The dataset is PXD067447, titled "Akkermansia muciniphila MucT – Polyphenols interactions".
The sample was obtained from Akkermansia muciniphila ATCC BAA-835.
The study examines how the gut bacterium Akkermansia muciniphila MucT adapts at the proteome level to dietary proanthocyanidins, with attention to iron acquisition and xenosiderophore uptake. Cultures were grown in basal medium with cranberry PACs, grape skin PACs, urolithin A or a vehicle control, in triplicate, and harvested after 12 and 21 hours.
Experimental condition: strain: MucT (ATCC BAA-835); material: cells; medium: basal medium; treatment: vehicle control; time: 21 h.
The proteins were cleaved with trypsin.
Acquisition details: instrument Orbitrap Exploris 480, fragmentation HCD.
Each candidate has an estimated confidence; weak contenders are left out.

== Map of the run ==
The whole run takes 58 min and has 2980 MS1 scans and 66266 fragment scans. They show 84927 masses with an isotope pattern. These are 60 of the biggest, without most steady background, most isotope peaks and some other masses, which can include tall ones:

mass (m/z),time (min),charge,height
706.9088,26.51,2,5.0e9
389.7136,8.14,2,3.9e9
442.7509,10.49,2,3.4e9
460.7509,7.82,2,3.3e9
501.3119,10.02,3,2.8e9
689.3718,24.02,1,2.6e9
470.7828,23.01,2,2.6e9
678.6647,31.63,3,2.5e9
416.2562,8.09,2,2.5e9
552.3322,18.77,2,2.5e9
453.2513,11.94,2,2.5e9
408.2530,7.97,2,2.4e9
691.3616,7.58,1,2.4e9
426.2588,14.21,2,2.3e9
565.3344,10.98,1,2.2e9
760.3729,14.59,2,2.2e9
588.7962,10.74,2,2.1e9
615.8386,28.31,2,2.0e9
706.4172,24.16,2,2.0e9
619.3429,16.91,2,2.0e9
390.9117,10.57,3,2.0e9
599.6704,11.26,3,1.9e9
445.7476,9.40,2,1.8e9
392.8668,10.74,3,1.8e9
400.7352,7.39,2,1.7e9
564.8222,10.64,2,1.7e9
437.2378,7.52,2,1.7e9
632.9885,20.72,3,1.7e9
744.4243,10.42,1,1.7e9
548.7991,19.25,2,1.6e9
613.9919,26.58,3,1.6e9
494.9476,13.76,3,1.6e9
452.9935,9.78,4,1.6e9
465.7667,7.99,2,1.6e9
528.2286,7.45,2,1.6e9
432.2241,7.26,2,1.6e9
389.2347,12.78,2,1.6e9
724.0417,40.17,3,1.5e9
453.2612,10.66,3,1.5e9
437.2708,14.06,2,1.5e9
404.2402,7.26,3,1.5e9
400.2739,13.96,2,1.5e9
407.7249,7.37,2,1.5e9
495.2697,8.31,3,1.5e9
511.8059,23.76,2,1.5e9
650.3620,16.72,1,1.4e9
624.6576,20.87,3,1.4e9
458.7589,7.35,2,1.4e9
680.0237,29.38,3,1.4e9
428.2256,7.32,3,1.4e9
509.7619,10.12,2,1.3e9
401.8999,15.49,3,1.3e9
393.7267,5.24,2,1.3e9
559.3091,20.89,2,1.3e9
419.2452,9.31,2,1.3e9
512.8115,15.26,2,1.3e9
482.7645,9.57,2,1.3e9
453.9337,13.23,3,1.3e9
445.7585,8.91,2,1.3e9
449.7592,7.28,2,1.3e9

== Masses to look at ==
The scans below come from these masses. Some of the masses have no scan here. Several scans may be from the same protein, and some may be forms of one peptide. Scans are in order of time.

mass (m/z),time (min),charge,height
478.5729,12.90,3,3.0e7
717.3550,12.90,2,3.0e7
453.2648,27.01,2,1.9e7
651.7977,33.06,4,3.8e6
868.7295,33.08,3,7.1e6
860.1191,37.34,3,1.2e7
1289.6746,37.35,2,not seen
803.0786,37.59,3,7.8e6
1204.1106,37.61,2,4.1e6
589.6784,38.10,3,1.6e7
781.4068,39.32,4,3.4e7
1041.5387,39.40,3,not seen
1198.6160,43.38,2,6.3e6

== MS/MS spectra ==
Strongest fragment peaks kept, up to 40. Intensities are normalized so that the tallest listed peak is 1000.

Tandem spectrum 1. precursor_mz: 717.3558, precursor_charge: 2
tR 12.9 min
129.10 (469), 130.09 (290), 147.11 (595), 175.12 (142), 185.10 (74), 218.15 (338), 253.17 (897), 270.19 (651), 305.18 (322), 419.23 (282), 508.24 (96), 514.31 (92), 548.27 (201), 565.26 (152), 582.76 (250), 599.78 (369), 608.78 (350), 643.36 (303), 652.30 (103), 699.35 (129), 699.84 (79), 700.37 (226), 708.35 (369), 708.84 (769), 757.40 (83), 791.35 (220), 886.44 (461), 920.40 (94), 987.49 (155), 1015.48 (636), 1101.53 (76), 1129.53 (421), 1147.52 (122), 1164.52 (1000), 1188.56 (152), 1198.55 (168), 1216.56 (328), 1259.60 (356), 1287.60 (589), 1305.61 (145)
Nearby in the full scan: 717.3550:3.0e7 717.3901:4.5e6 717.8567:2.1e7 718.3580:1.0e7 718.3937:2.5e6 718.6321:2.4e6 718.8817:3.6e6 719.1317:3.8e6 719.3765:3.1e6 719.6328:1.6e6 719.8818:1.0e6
Proposed sequence: IRPFEGGEENSAK
Match confidence: 99%
Protein: Transcriptional regulator MntR (Amuc_0246, B2UME0)
Ions assigned:
129.10: y1-H2O
130.09: y1-NH3
147.11: y1
218.15: y2
253.17: b2-NH3
270.19: b2
305.18: y3
419.23: y4
508.24: b9 2+
514.31: b4
548.27: y5
565.26: b10 2+
582.76: y11 2+
599.78: b11-H2O 2+
608.78: b11 2+
643.36: b5
652.30: y12-NH3 2+
708.35: p-H2O 2+
708.84: p-NH3 2+
757.40: b7
791.35: y8
886.44: b8
920.40: y9
987.49: a9
1015.48: b9
1101.53: a10
1129.53: b10
1164.52: y11
1188.56: a11
1198.55: b11-H2O
1216.56: b11
1259.60: a12
1287.60: b12

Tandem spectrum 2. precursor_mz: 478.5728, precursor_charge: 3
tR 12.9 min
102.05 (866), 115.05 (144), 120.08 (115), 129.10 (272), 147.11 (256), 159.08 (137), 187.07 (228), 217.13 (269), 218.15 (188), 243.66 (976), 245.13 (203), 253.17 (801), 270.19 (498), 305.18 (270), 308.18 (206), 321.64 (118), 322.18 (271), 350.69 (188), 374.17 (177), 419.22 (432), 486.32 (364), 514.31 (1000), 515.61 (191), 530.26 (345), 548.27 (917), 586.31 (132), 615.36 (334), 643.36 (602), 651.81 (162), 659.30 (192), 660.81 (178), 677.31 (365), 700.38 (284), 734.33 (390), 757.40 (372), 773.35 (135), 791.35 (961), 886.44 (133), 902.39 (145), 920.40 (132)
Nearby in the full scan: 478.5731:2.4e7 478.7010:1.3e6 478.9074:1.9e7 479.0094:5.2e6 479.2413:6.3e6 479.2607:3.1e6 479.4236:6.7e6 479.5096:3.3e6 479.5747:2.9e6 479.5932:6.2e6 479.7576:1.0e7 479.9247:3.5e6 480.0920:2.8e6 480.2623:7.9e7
Same neutral mass as scan 1, in a different charge state and at about the same time. Shared peaks include that scan's b8, y1, y2, y3, y4, y5, y8 and y9.
Proposed sequence: IRPFEGGEENSAK
Match confidence: 99%
Protein: Transcriptional regulator MntR (Amuc_0246, B2UME0)
Ions assigned:
102.05: immonium E
115.05: internal GG
120.08: immonium F
129.10: y1-H2O
147.11: y1
159.08: internal SA
187.07: internal EG
217.13: internal PF-CO
218.15: y2
245.13: internal PF
253.17: b2-NH3
270.19: b2
305.18: y3
322.18: b5 2+
350.69: b6 2+
374.17: internal PFE
419.22: y4
486.32: a4
514.31: b4
548.27: y5
615.36: a5
643.36: b5
651.81: y12-H2O 2+
659.30: y6-H2O
660.81: y12 2+
677.31: y6
700.38: b6
734.33: y7
757.40: b7
773.35: y8-H2O
791.35: y8
886.44: b8
902.39: y9-H2O
920.40: y9

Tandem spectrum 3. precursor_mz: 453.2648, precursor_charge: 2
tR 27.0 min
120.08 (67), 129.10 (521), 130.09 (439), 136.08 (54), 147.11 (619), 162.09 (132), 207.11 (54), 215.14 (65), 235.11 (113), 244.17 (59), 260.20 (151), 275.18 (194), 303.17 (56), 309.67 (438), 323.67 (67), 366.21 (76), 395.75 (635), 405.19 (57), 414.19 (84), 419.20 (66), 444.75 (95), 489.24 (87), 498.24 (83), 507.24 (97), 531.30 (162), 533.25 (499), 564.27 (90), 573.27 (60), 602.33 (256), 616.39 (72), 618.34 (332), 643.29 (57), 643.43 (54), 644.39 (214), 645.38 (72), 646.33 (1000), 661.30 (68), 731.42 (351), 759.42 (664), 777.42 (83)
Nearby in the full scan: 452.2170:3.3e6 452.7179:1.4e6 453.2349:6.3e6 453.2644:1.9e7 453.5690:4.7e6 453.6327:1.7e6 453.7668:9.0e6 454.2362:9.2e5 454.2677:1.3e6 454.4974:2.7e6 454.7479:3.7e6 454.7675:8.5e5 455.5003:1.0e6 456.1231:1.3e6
Proposed sequence: DFRNLLK
Match confidence: 99%
Protein: Peptidase C39-like domain-containing protein (Amuc_0690, B2UPZ2)
Ions assigned:
120.08: immonium F
129.10: y1-H2O
130.09: y1-NH3
147.11: y1
235.11: a2
244.17: y4 2+
260.20: y2
323.67: b5 2+
395.75: y6 2+
419.20: b3
444.75: p-NH3 2+
531.30: internal FRNL
533.25: b4
618.34: a5
643.43: y5
646.33: b5
731.42: a6
759.42: b6

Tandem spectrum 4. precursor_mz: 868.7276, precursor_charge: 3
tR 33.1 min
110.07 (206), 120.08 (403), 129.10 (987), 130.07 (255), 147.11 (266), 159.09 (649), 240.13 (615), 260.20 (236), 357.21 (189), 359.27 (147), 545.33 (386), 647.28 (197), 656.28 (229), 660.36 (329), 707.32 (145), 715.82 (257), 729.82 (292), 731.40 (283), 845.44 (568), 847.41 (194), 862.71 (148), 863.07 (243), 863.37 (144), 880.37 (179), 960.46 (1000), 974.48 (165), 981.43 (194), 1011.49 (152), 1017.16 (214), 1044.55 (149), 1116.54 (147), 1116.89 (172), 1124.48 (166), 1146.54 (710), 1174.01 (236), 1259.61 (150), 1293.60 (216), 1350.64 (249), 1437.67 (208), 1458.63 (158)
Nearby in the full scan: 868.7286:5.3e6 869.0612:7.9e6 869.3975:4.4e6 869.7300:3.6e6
Proposed sequence: EKVENEHDWSGFWDNADGEVLK
Match confidence: 99%
Protein: Peptidase C39-like domain-containing protein (Amuc_0690, B2UPZ2)
Ions assigned:
110.07: immonium H
120.08: immonium F
129.10: y1-H2O
147.11: y1
159.09: immonium W
240.13: b2-H2O
260.20: y2
357.21: b3
359.27: y3
545.33: y5
647.28: b11-H2O 2+
656.28: b11 2+
660.36: y6
729.82: b12 2+
731.40: y7
845.44: y8
862.71: p-H2O 3+
880.37: b14 2+
960.46: y9
981.43: b8
1124.48: y19 2+
1146.54: y10
1174.01: y20 2+
1293.60: y11
1350.64: y12
1437.67: y13
1458.63: b12

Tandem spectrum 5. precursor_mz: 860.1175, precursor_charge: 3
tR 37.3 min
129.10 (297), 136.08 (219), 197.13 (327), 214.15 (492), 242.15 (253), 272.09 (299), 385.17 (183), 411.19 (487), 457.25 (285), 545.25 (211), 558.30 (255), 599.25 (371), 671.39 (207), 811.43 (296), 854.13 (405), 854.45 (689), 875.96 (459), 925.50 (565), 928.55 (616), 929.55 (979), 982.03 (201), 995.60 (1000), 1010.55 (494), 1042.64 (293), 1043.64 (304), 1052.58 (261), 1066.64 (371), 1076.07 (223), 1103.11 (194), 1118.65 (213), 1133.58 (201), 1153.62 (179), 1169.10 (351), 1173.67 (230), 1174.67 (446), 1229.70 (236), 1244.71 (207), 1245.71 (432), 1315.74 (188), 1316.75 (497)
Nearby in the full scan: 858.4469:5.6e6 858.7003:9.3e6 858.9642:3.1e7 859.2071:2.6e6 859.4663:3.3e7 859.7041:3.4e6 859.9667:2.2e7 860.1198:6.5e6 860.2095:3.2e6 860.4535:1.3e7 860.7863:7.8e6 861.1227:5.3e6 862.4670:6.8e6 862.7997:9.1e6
Proposed sequence: QLADMGLVEYTQYAPVKLTPQGR
Match confidence: 99%
Protein: Transcriptional regulator MntR (Amuc_0246, B2UME0)
Ions assigned:
136.08: immonium Y
197.13: internal PV
214.15: a2
242.15: b2
411.19: b4-NH3
457.25: y4
558.30: y5
599.25: b6-NH3
671.39: y6
811.43: y14 2+
854.45: p-NH3 3+
875.96: y15 2+
925.50: y16 2+
982.03: y17 2+
995.60: y9
1010.55: y18 2+
1066.64: y10
1076.07: y19 2+
1133.58: y20 2+
1169.10: y21 2+
1229.70: y11

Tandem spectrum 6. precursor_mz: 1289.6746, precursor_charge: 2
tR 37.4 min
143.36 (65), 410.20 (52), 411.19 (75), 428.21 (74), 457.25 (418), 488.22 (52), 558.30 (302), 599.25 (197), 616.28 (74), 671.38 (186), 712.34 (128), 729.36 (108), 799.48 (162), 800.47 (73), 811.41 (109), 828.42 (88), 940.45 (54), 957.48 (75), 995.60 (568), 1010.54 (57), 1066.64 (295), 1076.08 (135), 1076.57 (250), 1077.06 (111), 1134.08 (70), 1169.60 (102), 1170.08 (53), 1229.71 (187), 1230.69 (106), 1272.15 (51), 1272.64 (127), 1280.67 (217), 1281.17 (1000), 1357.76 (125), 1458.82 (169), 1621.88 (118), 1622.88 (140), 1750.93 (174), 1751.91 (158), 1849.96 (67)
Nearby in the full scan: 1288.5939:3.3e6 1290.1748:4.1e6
Same neutral mass as scan 5, in a different charge state and at about the same time. Shared peaks include scan 5's y4, y5, y6, y9, y10, y11, y18 2+ and y19 2+.
Proposed sequence: QLADMGLVEYTQYAPVKLTPQGR
Match confidence: 99%
Protein: Transcriptional regulator MntR (Amuc_0246, B2UME0)
Ions assigned:
410.20: b4-H2O
411.19: b4-NH3
428.21: b4
457.25: y4
558.30: y5
599.25: b6-NH3
616.28: b6
671.38: y6
712.34: b7-NH3
729.36: b7
799.48: y7
811.41: b8-NH3
828.42: b8
940.45: b9-NH3
957.48: b9
995.60: y9
1010.54: y18 2+
1066.64: y10
1076.08: y19 2+
1229.71: y11
1280.67: p-H2O 2+
1281.17: p-NH3 2+
1357.76: y12
1458.82: y13
1621.88: y14
1622.88: y14 13C
1750.93: y15
1849.96: y16

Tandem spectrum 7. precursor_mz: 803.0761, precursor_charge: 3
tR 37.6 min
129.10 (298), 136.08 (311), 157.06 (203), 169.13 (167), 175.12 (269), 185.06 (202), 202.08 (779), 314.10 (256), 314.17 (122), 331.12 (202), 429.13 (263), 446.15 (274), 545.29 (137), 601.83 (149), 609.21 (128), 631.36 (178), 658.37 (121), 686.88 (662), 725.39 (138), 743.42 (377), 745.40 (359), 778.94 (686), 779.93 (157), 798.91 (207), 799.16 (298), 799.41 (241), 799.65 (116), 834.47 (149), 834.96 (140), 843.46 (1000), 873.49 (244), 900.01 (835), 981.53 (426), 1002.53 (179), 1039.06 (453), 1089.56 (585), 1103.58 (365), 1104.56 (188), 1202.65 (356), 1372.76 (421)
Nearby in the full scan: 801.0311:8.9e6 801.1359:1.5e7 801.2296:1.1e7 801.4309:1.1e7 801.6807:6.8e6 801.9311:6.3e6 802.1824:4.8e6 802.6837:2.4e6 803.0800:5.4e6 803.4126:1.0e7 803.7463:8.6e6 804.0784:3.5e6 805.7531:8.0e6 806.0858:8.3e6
Proposed sequence: SNEDYLEAIGLLSEKNGTAQVR
Match confidence: 99%
Protein: Transcriptional regulator MntR (Amuc_0246, B2UME0)
Ions assigned:
136.08: immonium Y
175.12: y1
185.06: b2-NH3
202.08: b2
314.10: b3-NH3
314.17: internal LEA
331.12: b3
429.13: b4-NH3
446.15: b4
545.29: y10 2+
601.83: y11 2+
609.21: b5
631.36: y6
658.37: y12 2+
686.88: y13 2+
743.42: y14 2+
745.40: y7
778.94: y15 2+
843.46: y16 2+
873.49: y8
900.01: y17 2+
981.53: y18 2+
1002.53: y9
1039.06: y19 2+
1089.56: y10
1103.58: y20 2+
1202.65: y11
1372.76: y13

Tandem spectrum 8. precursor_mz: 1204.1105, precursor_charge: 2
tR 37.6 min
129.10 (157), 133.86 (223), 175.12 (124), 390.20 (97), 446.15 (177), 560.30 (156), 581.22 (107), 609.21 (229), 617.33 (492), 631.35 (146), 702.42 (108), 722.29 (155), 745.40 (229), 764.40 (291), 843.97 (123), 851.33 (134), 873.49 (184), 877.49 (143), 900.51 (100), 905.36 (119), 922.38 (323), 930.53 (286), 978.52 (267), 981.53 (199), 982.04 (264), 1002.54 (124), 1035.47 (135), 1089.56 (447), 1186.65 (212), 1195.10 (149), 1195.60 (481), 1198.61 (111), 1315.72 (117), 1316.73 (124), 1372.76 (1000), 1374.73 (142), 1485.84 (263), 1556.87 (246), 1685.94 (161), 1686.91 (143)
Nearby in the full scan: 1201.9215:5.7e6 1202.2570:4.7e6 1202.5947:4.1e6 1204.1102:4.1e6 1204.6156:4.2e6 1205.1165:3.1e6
Same neutral mass as scan 7, at another charge and at about the same time. The peaks in common include that scan's y1, y6, y7, y8, y9, y10, y13 and y18 2+.
Proposed sequence: SNEDYLEAIGLLSEKNGTAQVR
Match confidence: 99%
Protein: Transcriptional regulator MntR (Amuc_0246, B2UME0)
Ions assigned:
175.12: y1
446.15: b4
609.21: b5
631.35: y6
722.29: b6
745.40: y7
851.33: b7
873.49: y8
905.36: b8-NH3
922.38: b8
981.53: y18 2+
982.04: y18 2+ 13C
1002.54: y9
1035.47: b9
1089.56: y10
1195.10: p-H2O 2+
1195.60: p-NH3 2+
1315.72: y12
1372.76: y13
1485.84: y14
1556.87: y15
1685.94: y16

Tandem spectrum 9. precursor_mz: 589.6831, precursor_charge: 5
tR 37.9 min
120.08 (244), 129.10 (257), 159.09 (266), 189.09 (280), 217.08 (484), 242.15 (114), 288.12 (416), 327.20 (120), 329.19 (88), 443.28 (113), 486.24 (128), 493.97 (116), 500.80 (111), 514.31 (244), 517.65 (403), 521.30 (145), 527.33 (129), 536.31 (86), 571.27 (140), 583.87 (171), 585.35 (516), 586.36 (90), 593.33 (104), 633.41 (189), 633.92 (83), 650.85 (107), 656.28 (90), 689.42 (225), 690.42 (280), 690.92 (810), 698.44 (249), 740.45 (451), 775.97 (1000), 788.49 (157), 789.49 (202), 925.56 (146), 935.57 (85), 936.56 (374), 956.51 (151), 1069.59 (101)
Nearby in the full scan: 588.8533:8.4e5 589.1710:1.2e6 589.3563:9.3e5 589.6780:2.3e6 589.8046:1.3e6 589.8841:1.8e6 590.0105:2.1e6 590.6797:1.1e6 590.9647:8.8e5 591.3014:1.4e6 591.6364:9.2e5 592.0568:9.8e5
Proposed sequence: EKVENEHDWSGFWDNADGEVLKLAR
Match confidence: 90%
Protein: Peptidase C39-like domain-containing protein (Amuc_0690, B2UPZ2)
Ions assigned:
120.08: immonium F
159.09: immonium W
443.28: y8 2+
500.80: y9 2+
536.31: y10 2+
593.33: y11 2+
650.85: y12 2+
656.28: b11 2+
Apparently also in the isolation window: SEAVDVLKNILAGKGPR, 3+, precursor 589.68. Ions: b2 217.08, b3 288.12, y3 329.19, y5 514.31, y6 585.35, y7 698.44, y9 925.56, b9 956.51, b10 1069.59

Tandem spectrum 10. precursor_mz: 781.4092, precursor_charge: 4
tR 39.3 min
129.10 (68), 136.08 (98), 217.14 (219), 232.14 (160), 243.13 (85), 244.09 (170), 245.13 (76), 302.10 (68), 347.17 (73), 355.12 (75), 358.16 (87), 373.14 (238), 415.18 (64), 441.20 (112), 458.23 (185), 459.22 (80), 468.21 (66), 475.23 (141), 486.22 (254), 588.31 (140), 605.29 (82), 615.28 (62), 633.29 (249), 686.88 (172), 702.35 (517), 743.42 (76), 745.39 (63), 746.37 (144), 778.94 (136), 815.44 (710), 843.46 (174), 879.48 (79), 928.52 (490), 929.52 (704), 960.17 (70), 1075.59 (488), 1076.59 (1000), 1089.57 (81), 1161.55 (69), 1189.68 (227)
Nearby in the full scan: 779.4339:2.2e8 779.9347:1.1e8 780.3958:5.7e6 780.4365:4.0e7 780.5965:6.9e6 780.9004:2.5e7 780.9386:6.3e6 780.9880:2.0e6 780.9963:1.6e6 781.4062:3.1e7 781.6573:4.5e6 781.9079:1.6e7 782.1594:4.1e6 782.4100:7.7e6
Compared with scan 7, this peptide measures about 715.40 Da heavier. Shared peaks include that scan's y7, y10, y13 2+, y14 2+, y15 2+ and y16 2+. Moved by the same mass: scan 7's b4 to 1161.55 (b10 here).
Proposed sequence: MLELTKSNEDYLEAIGLLSEKNGTAQVR
Match confidence: 90%
Protein: Transcriptional regulator MntR (Amuc_0246, B2UME0)
Ions assigned:
136.08: immonium Y
217.14: a2
245.13: b2
588.31: b5
686.88: y13 2+
743.42: y14 2+
745.39: y7
778.94: y15 2+
843.46: y16 2+
960.17: y26 3+
1089.57: y10
1161.55: b10
Apparently also in the isolation window: AGDELFIINLQDGR, 2+, precursor 780.91. Ions: y2 232.14, b3 244.09, y3 347.17, b4 373.14, b5 486.22, b6 633.29, y6 702.35, b7 746.37, y7 815.44, y8 928.52, y9 1075.59

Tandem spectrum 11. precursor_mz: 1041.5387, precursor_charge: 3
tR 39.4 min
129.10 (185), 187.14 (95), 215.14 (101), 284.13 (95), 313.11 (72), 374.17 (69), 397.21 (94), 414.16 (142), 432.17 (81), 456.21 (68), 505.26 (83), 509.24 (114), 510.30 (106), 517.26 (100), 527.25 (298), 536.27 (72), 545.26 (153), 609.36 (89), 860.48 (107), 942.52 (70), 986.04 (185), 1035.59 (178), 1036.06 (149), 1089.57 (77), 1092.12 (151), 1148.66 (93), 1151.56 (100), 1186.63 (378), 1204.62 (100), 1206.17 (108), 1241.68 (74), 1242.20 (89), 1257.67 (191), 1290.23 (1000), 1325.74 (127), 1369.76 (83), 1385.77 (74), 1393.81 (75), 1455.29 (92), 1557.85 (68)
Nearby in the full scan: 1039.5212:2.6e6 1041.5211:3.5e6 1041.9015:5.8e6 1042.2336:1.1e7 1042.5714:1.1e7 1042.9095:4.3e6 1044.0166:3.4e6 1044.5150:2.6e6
Proposed sequence: MLELTKSNEDYLEAIGLLSEKNGTAQVR
Match confidence: 60%
Protein: Transcriptional regulator MntR (Amuc_0246, B2UME0), if the peptide is right
Ions assigned:
374.17: b3
536.27: y10-H2O 2+
1089.57: y10
Apparently also in the isolation window: LTDGSAPADLLVSGGVITAKAPAGTLLESAAEK, 3+, precursor 1041.90. Ions: b2 215.14, y5 505.26, b6 545.26, y12 1186.63, y13 1257.67, y14 1385.77, y16 1557.85

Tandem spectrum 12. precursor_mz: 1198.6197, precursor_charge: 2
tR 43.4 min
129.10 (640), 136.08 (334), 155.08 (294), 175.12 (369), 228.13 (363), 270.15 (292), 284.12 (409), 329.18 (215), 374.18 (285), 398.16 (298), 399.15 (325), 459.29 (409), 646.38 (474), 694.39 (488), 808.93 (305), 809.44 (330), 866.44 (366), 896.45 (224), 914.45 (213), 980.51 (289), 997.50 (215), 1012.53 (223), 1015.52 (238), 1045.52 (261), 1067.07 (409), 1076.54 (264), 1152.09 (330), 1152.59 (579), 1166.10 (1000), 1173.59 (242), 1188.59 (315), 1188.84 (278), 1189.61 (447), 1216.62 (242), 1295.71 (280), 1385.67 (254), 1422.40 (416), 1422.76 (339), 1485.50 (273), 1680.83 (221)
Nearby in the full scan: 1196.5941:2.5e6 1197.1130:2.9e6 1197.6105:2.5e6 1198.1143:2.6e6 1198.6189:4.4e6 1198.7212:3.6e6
Proposed sequence: MLELTKSNEDYLEAIGLLSEK
Match confidence: 60%
Protein: Transcriptional regulator MntR (Amuc_0246, B2UME0), if the peptide is right
Ions assigned:
129.10: y1-H2O
136.08: immonium Y
374.18: b3
646.38: y6
896.45: y16-NH3 2+
1076.54: y19 2+
1189.61: p-H2O 2+
1680.83: y15

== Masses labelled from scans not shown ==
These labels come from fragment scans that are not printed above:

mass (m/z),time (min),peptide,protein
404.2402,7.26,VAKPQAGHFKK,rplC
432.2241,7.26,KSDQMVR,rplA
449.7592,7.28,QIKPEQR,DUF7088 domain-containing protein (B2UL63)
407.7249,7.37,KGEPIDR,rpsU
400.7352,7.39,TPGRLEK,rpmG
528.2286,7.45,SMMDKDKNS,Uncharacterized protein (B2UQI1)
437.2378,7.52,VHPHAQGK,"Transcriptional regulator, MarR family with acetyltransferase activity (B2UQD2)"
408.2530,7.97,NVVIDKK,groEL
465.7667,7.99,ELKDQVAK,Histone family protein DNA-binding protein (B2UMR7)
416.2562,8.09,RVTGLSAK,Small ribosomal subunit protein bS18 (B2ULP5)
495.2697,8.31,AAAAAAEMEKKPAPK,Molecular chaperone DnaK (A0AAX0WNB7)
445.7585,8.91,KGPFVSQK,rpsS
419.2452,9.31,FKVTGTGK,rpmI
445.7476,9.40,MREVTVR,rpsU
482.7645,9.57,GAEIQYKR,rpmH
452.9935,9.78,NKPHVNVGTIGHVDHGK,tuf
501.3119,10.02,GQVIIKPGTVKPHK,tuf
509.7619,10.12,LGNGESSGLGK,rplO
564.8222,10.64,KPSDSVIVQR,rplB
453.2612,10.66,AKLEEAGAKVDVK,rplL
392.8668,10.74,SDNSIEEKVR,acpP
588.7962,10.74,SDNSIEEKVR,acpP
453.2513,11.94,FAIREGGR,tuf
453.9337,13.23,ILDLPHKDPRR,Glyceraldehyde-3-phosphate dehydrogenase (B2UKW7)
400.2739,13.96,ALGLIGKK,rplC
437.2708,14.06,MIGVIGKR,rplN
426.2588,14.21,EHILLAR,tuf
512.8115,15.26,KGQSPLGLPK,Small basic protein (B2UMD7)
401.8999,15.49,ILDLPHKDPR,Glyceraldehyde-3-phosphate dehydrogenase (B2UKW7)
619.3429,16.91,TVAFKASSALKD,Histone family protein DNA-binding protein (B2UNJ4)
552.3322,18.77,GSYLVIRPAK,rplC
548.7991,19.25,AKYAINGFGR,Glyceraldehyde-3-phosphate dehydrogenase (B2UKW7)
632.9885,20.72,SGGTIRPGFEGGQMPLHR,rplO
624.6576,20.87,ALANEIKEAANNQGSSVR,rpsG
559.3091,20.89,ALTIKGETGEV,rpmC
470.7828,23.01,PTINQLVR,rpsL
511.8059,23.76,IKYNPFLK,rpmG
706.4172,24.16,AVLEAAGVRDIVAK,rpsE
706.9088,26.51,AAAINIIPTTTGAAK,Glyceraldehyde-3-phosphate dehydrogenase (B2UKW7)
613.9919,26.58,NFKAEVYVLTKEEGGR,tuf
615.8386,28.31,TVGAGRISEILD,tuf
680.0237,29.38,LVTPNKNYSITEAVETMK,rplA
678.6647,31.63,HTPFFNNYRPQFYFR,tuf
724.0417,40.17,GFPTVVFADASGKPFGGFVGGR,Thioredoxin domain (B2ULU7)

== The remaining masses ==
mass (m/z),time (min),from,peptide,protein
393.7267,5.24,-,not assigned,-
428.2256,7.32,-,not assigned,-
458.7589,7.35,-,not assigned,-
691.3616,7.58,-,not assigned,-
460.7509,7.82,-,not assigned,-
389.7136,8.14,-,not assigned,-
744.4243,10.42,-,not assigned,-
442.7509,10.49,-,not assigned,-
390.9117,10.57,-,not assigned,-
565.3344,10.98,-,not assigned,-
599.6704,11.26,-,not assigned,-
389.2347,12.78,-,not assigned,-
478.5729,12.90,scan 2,IRPFEGGEENSAK,Transcriptional regulator MntR (B2UME0)
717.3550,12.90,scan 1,IRPFEGGEENSAK,Transcriptional regulator MntR (B2UME0)
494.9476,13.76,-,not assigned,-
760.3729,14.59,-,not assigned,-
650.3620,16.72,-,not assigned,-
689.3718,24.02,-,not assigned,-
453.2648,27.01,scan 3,DFRNLLK,Peptidase C39-like domain-containing protein (B2UPZ2)
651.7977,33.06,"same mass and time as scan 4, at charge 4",EKVENEHDWSGFWDNADGEVLK,Peptidase C39-like domain-containing protein (B2UPZ2)
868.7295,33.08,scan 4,EKVENEHDWSGFWDNADGEVLK,Peptidase C39-like domain-containing protein (B2UPZ2)
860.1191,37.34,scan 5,QLADMGLVEYTQYAPVKLTPQGR,Transcriptional regulator MntR (B2UME0)
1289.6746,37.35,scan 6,QLADMGLVEYTQYAPVKLTPQGR,Transcriptional regulator MntR (B2UME0)
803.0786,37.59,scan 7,SNEDYLEAIGLLSEKNGTAQVR,Transcriptional regulator MntR (B2UME0)
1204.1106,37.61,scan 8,SNEDYLEAIGLLSEKNGTAQVR,Transcriptional regulator MntR (B2UME0)
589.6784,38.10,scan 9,EKVENEHDWSGFWDNADGEVLKLAR,Peptidase C39-like domain-containing protein (B2UPZ2)
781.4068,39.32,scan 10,MLELTKSNEDYLEAIGLLSEKNGTAQVR,Transcriptional regulator MntR (B2UME0)
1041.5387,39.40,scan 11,MLELTKSNEDYLEAIGLLSEKNGTAQVR (uncertain),"Transcriptional regulator MntR (B2UME0), if the peptide is right"
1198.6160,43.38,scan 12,MLELTKSNEDYLEAIGLLSEK (uncertain),"Transcriptional regulator MntR (B2UME0), if the peptide is right"

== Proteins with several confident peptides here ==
- Scans 1, 2, 5, 6, 7, 8 and 10: 4 peptides of Transcriptional regulator MntR (Amuc_0246, B2UME0). These scans cover residues 1-28, 47-69 and 121-133 of its 133 residues. Scans 11 and 12 may belong here too.
- Scans 3, 4 and 9: 3 peptides of Peptidase C39-like domain-containing protein (Amuc_0690, B2UPZ2). These scans cover residues 290-296 and 308-332 of its 426 residues.